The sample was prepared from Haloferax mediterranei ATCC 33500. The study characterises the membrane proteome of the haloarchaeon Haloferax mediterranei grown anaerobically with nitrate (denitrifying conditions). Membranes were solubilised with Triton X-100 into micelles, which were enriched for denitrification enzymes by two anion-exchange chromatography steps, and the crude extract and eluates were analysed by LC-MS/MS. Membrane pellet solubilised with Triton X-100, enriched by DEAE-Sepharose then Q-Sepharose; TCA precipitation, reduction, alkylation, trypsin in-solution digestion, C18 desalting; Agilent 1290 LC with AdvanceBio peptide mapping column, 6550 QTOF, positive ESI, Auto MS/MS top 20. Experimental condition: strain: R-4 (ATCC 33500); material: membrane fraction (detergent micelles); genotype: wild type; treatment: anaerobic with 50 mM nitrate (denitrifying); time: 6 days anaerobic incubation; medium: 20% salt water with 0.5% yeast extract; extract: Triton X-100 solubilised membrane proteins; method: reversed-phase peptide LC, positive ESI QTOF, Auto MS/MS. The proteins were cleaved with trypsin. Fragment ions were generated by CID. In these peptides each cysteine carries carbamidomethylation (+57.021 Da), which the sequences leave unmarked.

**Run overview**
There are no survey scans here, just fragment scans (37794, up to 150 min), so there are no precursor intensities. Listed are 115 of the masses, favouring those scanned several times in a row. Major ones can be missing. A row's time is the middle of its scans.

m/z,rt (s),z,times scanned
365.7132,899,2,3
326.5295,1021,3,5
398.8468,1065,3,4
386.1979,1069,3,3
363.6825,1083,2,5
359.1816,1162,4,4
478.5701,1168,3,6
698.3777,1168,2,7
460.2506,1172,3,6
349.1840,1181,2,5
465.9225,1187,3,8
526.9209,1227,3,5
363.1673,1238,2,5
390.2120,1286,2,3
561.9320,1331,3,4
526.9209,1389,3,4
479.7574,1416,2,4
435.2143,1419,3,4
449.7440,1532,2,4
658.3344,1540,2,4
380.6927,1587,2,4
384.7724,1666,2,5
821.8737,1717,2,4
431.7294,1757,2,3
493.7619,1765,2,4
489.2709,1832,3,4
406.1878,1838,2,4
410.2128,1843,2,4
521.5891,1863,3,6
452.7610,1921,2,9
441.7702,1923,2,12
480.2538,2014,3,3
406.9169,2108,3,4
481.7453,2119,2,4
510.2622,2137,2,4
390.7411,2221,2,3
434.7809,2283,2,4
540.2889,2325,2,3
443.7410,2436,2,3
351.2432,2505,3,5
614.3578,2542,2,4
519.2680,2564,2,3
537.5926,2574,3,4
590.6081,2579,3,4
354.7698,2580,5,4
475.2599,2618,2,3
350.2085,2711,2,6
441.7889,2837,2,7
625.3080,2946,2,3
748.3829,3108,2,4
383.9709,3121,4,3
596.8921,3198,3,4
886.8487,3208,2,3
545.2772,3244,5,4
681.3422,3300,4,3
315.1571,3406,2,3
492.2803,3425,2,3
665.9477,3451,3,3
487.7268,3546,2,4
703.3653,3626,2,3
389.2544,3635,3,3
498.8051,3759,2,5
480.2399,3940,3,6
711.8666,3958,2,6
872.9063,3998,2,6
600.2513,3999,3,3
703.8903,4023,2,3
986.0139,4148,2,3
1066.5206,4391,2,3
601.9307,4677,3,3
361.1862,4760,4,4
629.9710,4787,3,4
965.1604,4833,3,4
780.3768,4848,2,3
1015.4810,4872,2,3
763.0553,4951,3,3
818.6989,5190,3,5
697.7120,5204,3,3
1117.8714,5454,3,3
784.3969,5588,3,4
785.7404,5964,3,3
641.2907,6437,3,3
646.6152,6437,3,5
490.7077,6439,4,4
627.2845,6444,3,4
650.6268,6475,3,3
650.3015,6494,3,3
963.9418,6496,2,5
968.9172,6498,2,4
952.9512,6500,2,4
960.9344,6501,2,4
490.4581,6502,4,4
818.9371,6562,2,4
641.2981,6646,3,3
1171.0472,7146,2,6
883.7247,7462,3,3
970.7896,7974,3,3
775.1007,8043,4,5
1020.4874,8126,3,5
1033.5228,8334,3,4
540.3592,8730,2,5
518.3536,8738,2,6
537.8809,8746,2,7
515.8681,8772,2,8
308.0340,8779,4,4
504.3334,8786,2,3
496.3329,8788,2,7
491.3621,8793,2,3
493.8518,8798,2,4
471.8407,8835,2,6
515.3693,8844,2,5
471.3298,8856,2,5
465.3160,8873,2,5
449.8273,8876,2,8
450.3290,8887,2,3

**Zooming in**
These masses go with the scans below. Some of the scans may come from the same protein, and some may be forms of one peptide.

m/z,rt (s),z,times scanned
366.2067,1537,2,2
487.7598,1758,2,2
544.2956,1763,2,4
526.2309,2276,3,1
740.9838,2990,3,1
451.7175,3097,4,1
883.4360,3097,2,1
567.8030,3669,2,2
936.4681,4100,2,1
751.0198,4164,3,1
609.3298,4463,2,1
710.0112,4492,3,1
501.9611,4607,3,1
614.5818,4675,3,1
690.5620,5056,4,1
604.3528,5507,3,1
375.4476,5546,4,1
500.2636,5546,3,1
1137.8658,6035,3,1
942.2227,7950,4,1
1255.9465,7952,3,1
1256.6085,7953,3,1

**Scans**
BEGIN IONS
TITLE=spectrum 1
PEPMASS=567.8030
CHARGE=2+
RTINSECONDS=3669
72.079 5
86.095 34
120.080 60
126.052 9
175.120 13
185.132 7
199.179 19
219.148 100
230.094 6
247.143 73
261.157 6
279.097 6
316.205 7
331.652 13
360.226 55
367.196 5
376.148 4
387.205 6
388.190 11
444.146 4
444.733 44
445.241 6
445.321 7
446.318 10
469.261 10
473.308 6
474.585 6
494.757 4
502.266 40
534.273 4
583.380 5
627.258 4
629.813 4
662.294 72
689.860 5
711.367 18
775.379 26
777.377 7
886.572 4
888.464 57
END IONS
Fragment assignments: 175.120 -> y1 +R, 502.266 -> y4 +PTE, 662.294 -> y5 +C, 331.652 -> y5++, 775.379 -> y6 +I, 388.190 -> y6++, 888.464 -> y7 +L, 444.733 -> y7++, 247.143 -> b2 +FV, 360.226 -> b3 +L, 473.308 -> b4 +I, 387.205 -> y3-H2O, 219.148 -> a2, 445.321 -> a4, 72.079 -> Imm-V, 86.095 -> Imm-L/I, 120.080 -> Imm-F
Plausible peptides:
1) FVLICPTER (0.99)
Source protein: Alpha/beta hydrolase (mhpC, I3R2R5)

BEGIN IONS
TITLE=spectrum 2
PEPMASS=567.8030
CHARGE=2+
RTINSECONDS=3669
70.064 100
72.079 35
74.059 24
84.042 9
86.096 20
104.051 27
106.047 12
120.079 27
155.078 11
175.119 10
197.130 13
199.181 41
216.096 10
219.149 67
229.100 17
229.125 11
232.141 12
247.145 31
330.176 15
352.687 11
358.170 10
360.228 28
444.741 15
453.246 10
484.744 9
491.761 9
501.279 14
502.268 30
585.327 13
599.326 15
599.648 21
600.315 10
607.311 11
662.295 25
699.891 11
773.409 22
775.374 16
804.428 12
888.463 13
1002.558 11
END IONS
Same precursor as scan 1 and at about the same time. The peaks in common include scan 1's b2, b3, y1, y4, y5, y6, y7 and y7++.
Fragment assignments: 175.119 -> y1 +R, 502.268 -> y4 +PTE, 662.295 -> y5 +C, 775.374 -> y6 +I, 888.463 -> y7 +L, 444.741 -> y7++, 247.145 -> b2 +FV, 360.228 -> b3 +L, 219.149 -> a2, 70.064 -> Imm-P, 72.079 -> Imm-V, 74.059 -> Imm-T, 86.096 -> Imm-L/I, 120.079 -> Imm-F
Plausible peptides:
1) FVLICPTER (0.99)
Source protein: Alpha/beta hydrolase (mhpC, I3R2R5)

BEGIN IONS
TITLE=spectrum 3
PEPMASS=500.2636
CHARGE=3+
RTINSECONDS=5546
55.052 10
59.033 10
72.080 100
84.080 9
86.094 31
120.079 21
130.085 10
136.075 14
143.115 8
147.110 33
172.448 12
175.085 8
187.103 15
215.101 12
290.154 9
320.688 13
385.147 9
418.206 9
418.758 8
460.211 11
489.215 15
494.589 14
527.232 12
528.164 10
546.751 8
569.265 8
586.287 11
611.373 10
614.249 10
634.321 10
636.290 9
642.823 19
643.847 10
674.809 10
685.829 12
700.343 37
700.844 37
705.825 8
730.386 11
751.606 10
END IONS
Fragment assignments: none made
Plausible peptides: no reliable match

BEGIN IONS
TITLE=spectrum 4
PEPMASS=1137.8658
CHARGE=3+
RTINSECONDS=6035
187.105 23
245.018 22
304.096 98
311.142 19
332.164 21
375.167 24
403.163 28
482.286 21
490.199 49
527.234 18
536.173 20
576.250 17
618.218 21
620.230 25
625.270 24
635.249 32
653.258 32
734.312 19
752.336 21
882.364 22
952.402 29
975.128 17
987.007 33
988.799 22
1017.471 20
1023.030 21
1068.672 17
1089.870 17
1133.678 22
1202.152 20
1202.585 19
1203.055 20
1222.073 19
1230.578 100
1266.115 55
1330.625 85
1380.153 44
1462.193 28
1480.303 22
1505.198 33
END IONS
Fragment assignments: 987.007 -> y19++, 1230.578 -> y24++, 1330.625 -> y26++ +EA, 1380.153 -> y27++ +V, 1505.198 -> y29++ +SY, 304.096 -> b3 +GMD, 403.163 -> b4 +V, 490.199 -> b5 +S, 653.258 -> b6 +Y, 752.336 -> b7 +V, 952.402 -> b9 +EA, 1266.115 -> b24++, 1222.073 -> y24-NH3++, 635.249 -> b6-H2O, 734.312 -> b7-H2O, 375.167 -> a4, 187.105 -> internal VS
Plausible peptides:
1) GMDVSYVEAGDEDAPTLVFLHGINAAGSSGEFR (0.90)
Source protein: Alpha/beta hydrolase (mhpC, I3R2R5)

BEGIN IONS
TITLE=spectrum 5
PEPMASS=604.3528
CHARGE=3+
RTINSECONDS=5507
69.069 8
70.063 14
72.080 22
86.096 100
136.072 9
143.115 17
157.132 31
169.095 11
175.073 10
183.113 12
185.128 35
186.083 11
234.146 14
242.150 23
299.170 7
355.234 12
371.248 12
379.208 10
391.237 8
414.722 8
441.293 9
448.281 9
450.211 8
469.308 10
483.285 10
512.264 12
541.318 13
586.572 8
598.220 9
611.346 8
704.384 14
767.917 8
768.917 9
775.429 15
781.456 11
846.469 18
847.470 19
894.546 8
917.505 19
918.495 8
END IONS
Fragment assignments: 234.146 -> y2 +SK, 704.384 -> y7, 775.429 -> y8 +A, 846.469 -> y9 +A, 917.505 -> y10 +A, 185.128 -> b2 +AI, 242.150 -> b3 +G, 355.234 -> b4 +L, 781.456 -> b10, 894.546 -> b11 +L, 379.208 -> y8-H2O++, 157.132 -> a2, 299.170 -> internal AAGV, 72.080 -> Imm-V, 86.096 -> Imm-L/I, 847.470 -> y9 13C
Plausible peptides:
1) AIGLAAAGVGLAAATNAALSK (0.90)
Source protein: Alpha/beta hydrolase (mhpC, I3R2R5)

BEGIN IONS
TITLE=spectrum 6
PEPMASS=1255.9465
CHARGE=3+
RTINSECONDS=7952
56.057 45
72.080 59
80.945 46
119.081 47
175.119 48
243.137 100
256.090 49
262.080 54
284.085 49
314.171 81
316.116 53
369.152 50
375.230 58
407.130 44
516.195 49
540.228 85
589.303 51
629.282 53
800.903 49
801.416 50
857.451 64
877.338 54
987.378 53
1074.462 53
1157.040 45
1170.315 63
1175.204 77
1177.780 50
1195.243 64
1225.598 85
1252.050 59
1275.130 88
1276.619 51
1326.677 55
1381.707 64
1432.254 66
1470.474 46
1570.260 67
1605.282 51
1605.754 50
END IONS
Fragment assignments: 175.119 -> y1 +R, 375.230 -> y3 +TV, 800.903 -> y14++, 857.451 -> y15++ +L, 1225.598 -> y21++, 1275.130 -> y22++ +V, 243.137 -> b2 +EL, 314.171 -> b3 +A, 629.282 -> b6 +DEA, 540.228 -> b5-H2O, 987.378 -> b9-H2O, 316.116 -> internal ADE, 72.080 -> Imm-V
Plausible peptides:
1) ELADEADCTLVVFDETMLLPHVEFPSAFVDTVR (0.90)
Source protein: Alpha/beta hydrolase (mhpC, I3R2R5)

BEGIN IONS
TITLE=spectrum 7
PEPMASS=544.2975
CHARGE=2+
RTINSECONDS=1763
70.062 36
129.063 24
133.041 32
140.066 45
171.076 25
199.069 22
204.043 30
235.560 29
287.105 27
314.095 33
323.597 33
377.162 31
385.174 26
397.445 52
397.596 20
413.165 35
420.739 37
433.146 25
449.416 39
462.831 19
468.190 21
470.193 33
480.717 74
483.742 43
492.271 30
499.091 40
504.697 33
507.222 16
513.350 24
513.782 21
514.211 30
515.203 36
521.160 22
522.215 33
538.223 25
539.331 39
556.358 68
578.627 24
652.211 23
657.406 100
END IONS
Fragment assignments: 556.358 -> y4, 657.406 -> y5 +T, 539.331 -> y4-NH3, 199.069 -> b2-H2O, 314.095 -> b3-H2O, 413.165 -> b4-H2O, 514.211 -> b5-H2O, 70.062 -> Imm-P
Plausible peptides:
1) ESDVTPLK[Carbamyl]R (0.40)
Source protein: Alpha/beta hydrolase (mhpC, I3R2R5), if the peptide is right

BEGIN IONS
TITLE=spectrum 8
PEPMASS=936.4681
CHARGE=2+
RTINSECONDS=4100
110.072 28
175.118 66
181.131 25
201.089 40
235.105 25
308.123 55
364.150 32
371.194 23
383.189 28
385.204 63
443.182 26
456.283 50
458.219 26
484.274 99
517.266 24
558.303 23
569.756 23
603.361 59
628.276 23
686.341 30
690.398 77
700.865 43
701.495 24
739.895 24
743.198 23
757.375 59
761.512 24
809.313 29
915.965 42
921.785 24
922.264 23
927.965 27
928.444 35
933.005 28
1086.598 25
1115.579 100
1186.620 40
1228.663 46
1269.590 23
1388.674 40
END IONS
Fragment assignments: 175.118 -> y1 +R, 603.361 -> y5, 690.398 -> y6 +S, 1115.579 -> y10, 558.303 -> y10++, 1186.620 -> y11 +A, 1388.674 -> y13 +SD, 385.204 -> b4, 484.274 -> b5 +V, 686.341 -> b7 +SD, 757.375 -> b8 +A, 1269.590 -> b13, 456.283 -> a5, 927.965 -> parent-NH3++, 371.194 -> internal AAEV
Plausible peptides:
1) LAAEVSDAPDNVSPAFIR (0.90)
Source protein: Alpha/beta hydrolase (HFX_1650, I3R546)

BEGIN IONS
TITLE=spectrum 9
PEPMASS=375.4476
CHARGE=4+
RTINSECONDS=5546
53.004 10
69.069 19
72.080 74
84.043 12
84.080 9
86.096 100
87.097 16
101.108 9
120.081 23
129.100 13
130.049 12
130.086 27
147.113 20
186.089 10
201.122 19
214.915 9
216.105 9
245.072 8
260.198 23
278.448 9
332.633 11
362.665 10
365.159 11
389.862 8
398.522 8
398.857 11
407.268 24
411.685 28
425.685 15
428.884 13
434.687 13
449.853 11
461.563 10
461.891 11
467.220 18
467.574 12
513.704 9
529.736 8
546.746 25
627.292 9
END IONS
Fragment assignments: 147.113 -> y1 +K, 260.198 -> y2 +L, 407.268 -> y3 +F, 529.736 -> y8++, 130.086 -> y1-NH3, 72.080 -> Imm-V, 84.043 -> Imm-E-H2O, 84.080 -> Imm-K-NH3, 86.096 -> Imm-L/I, 101.108 -> Imm-K, 120.081 -> Imm-F
Plausible peptides:
1) VDLLNQEIEFLK with a calcium ion in place of two protons (+37.947 Da); the site is not settled (0.30)
Source protein: Keratin, type II cytoskeletal 2 epidermal (KRT2, P35908, Homo sapiens) (or a close relative), a common contaminant, if the peptide is right

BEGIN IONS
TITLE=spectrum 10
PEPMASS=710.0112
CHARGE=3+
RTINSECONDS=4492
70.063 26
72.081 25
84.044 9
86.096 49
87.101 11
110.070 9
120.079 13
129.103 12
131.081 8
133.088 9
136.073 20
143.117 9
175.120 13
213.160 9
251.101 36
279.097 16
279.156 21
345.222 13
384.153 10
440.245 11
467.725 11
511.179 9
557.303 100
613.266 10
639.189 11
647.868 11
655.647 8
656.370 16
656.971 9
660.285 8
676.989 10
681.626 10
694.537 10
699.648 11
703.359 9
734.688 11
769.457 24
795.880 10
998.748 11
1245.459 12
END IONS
Fragment assignments: none made
Plausible peptides: not identified
Seems to contain ions of: DYYSASEGNEEILVPDGLR, charge 3, m/z 709.68; its peaks: 175.120 -> y1, 279.097 -> b2, 345.222 -> y3, 557.303 -> y5, 656.370 -> y6, 769.457 -> y7, 1245.459 -> b11

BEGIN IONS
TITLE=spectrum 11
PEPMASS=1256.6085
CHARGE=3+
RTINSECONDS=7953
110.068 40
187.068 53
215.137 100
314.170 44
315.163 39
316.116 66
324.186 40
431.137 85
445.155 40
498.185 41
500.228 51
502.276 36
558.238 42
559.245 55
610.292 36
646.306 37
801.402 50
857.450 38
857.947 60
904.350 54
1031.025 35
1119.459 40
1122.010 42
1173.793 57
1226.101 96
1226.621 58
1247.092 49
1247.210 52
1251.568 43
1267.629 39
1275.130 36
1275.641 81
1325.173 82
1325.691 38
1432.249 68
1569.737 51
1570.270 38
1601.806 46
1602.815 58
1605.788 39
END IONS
Fragment assignments: 1267.629 -> y11, 857.450 -> y15++, 1275.130 -> y22++, 314.170 -> b3 +ELA, 558.238 -> b5 +DE, 215.137 -> a2, 110.068 -> Imm-H, 559.245 -> b5 13C, 857.947 -> y15++ 13C, 1275.641 -> y22++ 13C
Plausible peptides:
1) ELADEADCTLVVFDETMLLPHVEFPSAFVDTVR isolated at M+2 (0.45)
Source protein: Alpha/beta hydrolase (mhpC, I3R2R5), if the peptide is right

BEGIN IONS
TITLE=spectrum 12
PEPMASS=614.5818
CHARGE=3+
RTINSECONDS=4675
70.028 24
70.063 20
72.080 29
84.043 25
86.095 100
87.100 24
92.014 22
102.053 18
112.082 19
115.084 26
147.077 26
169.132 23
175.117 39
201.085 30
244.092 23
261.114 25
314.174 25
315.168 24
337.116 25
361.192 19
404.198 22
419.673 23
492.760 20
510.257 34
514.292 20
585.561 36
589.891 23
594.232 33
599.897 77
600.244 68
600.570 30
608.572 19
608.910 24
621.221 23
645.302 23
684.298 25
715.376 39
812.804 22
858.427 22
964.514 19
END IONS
Fragment assignments: none made
Plausible peptides: not identified

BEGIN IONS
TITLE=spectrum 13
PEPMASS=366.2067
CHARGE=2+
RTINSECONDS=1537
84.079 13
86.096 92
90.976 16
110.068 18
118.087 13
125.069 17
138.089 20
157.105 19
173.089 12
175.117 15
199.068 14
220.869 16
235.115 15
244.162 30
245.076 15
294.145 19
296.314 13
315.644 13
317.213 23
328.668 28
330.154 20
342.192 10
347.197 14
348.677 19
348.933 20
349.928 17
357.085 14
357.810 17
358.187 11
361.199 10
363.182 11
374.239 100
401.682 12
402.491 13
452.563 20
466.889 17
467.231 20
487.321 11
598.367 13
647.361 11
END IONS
Fragment assignments: 317.213 -> y3 +GLK, 374.239 -> y4 +G, 487.321 -> y5 +L, 244.162 -> y5++, 245.076 -> b2 +ED, 84.079 -> Imm-K-NH3, 86.096 -> Imm-L/I
Plausible peptides:
1) EDLGGLK (0.50)
Source protein: Alpha/beta hydrolase (HFX_1650, I3R546), if the peptide is right

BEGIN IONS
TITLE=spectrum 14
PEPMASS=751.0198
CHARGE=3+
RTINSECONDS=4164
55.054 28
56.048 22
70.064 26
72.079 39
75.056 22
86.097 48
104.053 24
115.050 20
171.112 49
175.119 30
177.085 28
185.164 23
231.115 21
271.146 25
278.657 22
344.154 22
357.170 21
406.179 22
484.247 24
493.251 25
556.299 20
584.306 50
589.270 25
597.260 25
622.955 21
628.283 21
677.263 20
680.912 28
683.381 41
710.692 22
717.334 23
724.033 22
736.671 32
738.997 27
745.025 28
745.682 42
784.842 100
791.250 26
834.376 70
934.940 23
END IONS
Fragment assignments: 175.119 -> y1 +R, 597.260 -> y11++, 784.842 -> y14++ +PYD, 834.376 -> y15++ +V, 717.334 -> y20+++, 357.170 -> b4, 584.306 -> b6 +NL, 683.381 -> b7 +V, 344.154 -> y3-NH3, 171.112 -> a2, 745.025 -> parent-H2O+++, 115.050 -> internal GG, 70.064 -> Imm-P, 72.079 -> Imm-V, 86.097 -> Imm-L/I
Plausible peptides:
1) TPASNLVPYDGGHEFFASEGR (0.90)
Source protein: Alpha/beta hydrolase (HFX_1650, I3R546)

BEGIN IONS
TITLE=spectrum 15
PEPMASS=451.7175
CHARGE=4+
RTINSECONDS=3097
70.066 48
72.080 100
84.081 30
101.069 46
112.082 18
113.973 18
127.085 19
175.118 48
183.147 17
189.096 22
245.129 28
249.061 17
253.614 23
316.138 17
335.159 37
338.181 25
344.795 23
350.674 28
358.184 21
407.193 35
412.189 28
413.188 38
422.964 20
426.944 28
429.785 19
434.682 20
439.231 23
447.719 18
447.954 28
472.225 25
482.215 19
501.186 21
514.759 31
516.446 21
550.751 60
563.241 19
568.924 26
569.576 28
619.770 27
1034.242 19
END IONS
Fragment assignments: 175.118 -> y1 +R, 338.181 -> y2 +Y, 439.231 -> y3 +T, 501.186 -> y8++, 568.924 -> y15+++, 426.944 -> y15++++, 70.066 -> Imm-P, 72.080 -> Imm-V, 101.069 -> Imm-Q
Plausible peptides:
1) VGPLEPPLSGDHQTYR, carrying a potassium ion in place of a proton (+37.956 Da) at an undetermined site (0.40)
Source protein: Alpha/beta hydrolase (mhpC, I3R2R5), if the peptide is right

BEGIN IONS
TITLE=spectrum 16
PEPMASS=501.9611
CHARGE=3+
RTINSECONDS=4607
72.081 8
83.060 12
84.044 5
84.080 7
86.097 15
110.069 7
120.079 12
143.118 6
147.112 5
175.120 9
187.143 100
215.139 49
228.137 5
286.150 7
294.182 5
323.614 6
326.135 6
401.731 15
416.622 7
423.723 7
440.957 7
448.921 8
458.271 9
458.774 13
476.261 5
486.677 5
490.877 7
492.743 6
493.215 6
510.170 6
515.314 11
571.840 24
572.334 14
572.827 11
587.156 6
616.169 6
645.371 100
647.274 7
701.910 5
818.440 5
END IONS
Fragment assignments: 175.120 -> y1 +R, 401.731 -> y7++, 458.271 -> y8++ +I, 571.840 -> y10++ +NL, 645.371 -> y11++ +F, 701.910 -> y12++ +L, 215.139 -> b2 +TL, 228.137 -> y4-NH3++, 187.143 -> a2, 86.097 -> Imm-L/I, 120.079 -> Imm-F
Plausible peptides:
1) TLFNLISSRPSIR (0.99)
Source protein: Alpha/beta hydrolase (mhpC, I3R2R5)

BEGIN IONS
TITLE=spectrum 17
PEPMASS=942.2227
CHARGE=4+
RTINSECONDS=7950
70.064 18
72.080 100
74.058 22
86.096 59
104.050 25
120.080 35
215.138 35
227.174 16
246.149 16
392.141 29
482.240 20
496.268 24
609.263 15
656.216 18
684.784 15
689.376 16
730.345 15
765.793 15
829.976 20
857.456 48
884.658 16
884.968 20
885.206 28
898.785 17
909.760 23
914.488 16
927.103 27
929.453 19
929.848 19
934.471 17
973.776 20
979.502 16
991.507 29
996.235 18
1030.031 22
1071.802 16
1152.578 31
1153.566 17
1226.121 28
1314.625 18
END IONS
Fragment assignments: 991.507 -> y9, 496.268 -> y9++, 857.456 -> y15++, 979.502 -> y17++ +ML, 1030.031 -> y18++ +T, 1314.625 -> b23++, 215.138 -> a2, 227.174 -> internal LL, 70.064 -> Imm-P, 72.080 -> Imm-V, 86.096 -> Imm-L/I, 104.050 -> Imm-M, 120.080 -> Imm-F
Plausible peptides:
1) ELADEADCTLVVFDETMLLPHVEFPSAFVDTVR (0.60)
Source protein: Alpha/beta hydrolase (mhpC, I3R2R5), if the peptide is right

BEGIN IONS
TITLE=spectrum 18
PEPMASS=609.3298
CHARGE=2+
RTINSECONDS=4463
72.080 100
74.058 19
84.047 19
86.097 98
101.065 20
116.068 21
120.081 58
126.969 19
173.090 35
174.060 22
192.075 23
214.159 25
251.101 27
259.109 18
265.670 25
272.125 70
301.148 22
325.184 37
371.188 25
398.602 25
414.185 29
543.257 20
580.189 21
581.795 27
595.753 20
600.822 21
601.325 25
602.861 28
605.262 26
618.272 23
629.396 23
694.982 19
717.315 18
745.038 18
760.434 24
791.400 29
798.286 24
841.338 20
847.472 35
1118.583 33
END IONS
Fragment assignments: 629.396 -> y5, 760.434 -> y6 +M, 847.472 -> y7 +S, 1118.583 -> y10 +N[Deamidated]GV, 272.125 -> b3 +VN[Deamidated]G, 371.188 -> b4 +V, 600.822 -> parent-NH3++, 72.080 -> Imm-V, 86.097 -> Imm-L/I, 601.325 -> parent-NH3++ 13C
Plausible peptides:
1) VN[Deamidated]GVSMIELVR (0.99)
Source protein: Small ribosomal subunit protein uS12 (rps12, I3R1G7)

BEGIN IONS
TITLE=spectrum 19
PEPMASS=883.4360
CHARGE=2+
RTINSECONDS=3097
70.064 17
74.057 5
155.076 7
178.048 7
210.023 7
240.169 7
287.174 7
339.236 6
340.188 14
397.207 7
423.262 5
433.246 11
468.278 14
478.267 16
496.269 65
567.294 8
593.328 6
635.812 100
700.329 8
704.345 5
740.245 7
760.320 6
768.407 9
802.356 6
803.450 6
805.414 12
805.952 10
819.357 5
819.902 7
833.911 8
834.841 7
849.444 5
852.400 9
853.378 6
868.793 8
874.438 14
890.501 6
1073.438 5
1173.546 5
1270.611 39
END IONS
Fragment assignments: 567.294 -> y4, 704.345 -> y5 +H, 1173.546 -> y10, 1270.611 -> y11 +P, 635.812 -> y11++, 700.329 -> y12++ +E, 805.414 -> y14++ +PL, 833.911 -> y15++ +G, 496.269 -> b5, 593.328 -> b6 +P, 803.450 -> b8 +PL, 890.501 -> b9 +S, 802.356 -> y6-NH3, 478.267 -> b5-H2O, 468.278 -> a5, 874.438 -> parent-H2O++, 340.188 -> internal PLE, 397.207 -> internal GPLE, 70.064 -> Imm-P
Plausible peptides:
1) VGPLEPPLSGDHQTYR (0.90)
Source protein: Alpha/beta hydrolase (mhpC, I3R2R5)

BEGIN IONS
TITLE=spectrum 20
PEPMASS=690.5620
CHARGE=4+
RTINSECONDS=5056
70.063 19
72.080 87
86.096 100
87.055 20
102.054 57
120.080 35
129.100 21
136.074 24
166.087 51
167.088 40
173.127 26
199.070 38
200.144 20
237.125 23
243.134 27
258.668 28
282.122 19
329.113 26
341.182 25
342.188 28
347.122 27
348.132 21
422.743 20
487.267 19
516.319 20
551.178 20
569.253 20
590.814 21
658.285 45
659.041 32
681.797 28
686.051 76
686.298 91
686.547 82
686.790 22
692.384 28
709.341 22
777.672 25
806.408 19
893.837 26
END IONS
Fragment assignments: none made
Plausible peptides: not identified

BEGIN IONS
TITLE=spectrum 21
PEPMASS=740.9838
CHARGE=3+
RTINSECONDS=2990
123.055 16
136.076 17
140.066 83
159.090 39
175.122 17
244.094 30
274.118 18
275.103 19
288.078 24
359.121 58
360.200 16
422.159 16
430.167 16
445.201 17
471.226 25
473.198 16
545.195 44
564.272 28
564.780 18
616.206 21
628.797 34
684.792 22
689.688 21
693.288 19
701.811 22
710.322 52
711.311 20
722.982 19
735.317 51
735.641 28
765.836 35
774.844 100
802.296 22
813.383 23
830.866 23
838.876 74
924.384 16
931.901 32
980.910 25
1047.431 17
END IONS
Fragment assignments: 175.122 -> y1 +R, 360.200 -> y4 +GGA, 813.383 -> y8, 471.226 -> y9++ +Q, 564.272 -> y10++ +W, 628.797 -> y11++ +E, 710.322 -> y12++ +Y, 774.844 -> y13++ +E, 838.876 -> y14++ +Q, 931.901 -> y15++ +W, 244.094 -> b3 +AGD, 359.121 -> b4 +D, 545.195 -> b5 +W, 802.296 -> b7 +QE, 701.811 -> y12-NH3++, 765.836 -> y13-H2O++, 980.910 -> y16-NH3++, 735.317 -> parent-NH3+++, 422.159 -> internal EYE, 136.076 -> Imm-Y, 159.090 -> Imm-W
Plausible peptides:
1) AGDDWQEYEWQTSHQGGAR (0.99)
Source protein: Alpha/beta hydrolase (mhpC, I3R2R5)

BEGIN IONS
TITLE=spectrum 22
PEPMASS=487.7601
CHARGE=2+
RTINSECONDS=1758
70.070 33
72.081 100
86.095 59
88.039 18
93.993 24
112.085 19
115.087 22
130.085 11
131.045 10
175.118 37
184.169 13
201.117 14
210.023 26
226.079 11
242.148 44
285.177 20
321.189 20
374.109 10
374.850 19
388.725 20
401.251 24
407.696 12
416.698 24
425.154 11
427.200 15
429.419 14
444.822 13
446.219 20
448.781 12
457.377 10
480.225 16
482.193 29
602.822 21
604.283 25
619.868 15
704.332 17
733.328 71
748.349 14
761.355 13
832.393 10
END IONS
Fragment assignments: none made
Plausible peptides: no peptide assigned

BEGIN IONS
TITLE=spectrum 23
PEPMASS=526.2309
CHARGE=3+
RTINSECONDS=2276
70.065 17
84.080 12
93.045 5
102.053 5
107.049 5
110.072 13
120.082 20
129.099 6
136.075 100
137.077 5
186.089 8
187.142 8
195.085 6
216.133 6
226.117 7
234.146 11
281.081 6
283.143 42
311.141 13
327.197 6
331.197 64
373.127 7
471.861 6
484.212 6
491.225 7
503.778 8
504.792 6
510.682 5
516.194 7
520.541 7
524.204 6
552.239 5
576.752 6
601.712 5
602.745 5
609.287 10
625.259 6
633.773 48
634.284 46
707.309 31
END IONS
Fragment assignments: 234.146 -> y2 +SK, 331.197 -> y3 +P, 609.287 -> y5 +YD, 576.752 -> y10++, 633.773 -> y11++ +N, 707.309 -> y12++ +F, 311.141 -> b2 +YF, 216.133 -> y2-H2O, 625.259 -> y11-NH3++, 283.143 -> a2, 186.089 -> internal NA, 70.065 -> Imm-P, 84.080 -> Imm-K-NH3, 110.072 -> Imm-H, 120.082 -> Imm-F, 136.075 -> Imm-Y
Plausible peptides:
1) YFNADHGYYDPSK (0.99)
Source protein: Alpha/beta hydrolase (mhpC, I3R2R5)

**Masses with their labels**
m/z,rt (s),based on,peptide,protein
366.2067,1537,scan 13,EDLGGLK (uncertain),"Alpha/beta hydrolase (I3R546), if the peptide is right"
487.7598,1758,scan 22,unknown,-
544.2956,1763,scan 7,ESDVTPLK[Carbamyl]R (only a guess),"mhpC, if the peptide is right"
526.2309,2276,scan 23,YFNADHGYYDPSK,mhpC
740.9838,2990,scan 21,AGDDWQEYEWQTSHQGGAR,mhpC
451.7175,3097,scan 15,VGPLEPPLSGDHQTYR with a potassium ion in place of a proton (+37.956 Da) (unlocalised) (only a guess),"mhpC, if the peptide is right"
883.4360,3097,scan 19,VGPLEPPLSGDHQTYR,mhpC
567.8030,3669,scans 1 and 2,FVLICPTER,mhpC
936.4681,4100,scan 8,LAAEVSDAPDNVSPAFIR,Alpha/beta hydrolase (I3R546)
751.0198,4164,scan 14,TPASNLVPYDGGHEFFASEGR,Alpha/beta hydrolase (I3R546)
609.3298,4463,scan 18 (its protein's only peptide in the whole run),VN[Deamidated]GVSMIELVR,rps12 (rests on one peptide)
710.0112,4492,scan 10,unknown,-
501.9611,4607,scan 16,TLFNLISSRPSIR,mhpC
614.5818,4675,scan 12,unknown,-
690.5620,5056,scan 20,unknown,-
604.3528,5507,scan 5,AIGLAAAGVGLAAATNAALSK,mhpC
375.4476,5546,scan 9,VDLLNQEIEFLK + a calcium ion in place of two protons (+37.947 Da) (site open) (only a guess),"KRT2 of Homo sapiens (or a close relative), a contaminant, if the peptide is right"
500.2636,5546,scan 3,unknown,-
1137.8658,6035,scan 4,GMDVSYVEAGDEDAPTLVFLHGINAAGSSGEFR,mhpC
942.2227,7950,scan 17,ELADEADCTLVVFDETMLLPHVEFPSAFVDTVR (uncertain),"mhpC, if the peptide is right"
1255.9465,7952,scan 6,ELADEADCTLVVFDETMLLPHVEFPSAFVDTVR,mhpC
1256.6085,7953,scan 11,ELADEADCTLVVFDETMLLPHVEFPSAFVDTVR isolated at M+2 (only a guess),"mhpC, if the peptide is right"

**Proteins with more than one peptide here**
- Scans 1, 2, 4, 5, 6, 16, 19, 21 and 23: 8 peptides of Alpha/beta hydrolase (mhpC, I3R2R5). These scans cover residues 6-26, 28-43, 46-78, 153-161, 182-226 and 272-304 of its 308 residues. Scans 7, 11, 15 and 17 may belong here too.
- Scans 8 and 14: 2 peptides of Alpha/beta hydrolase (HFX_1650, I3R546). These scans cover residues 151-168 and 204-224 of its 260 residues. Scan 13 may belong here too.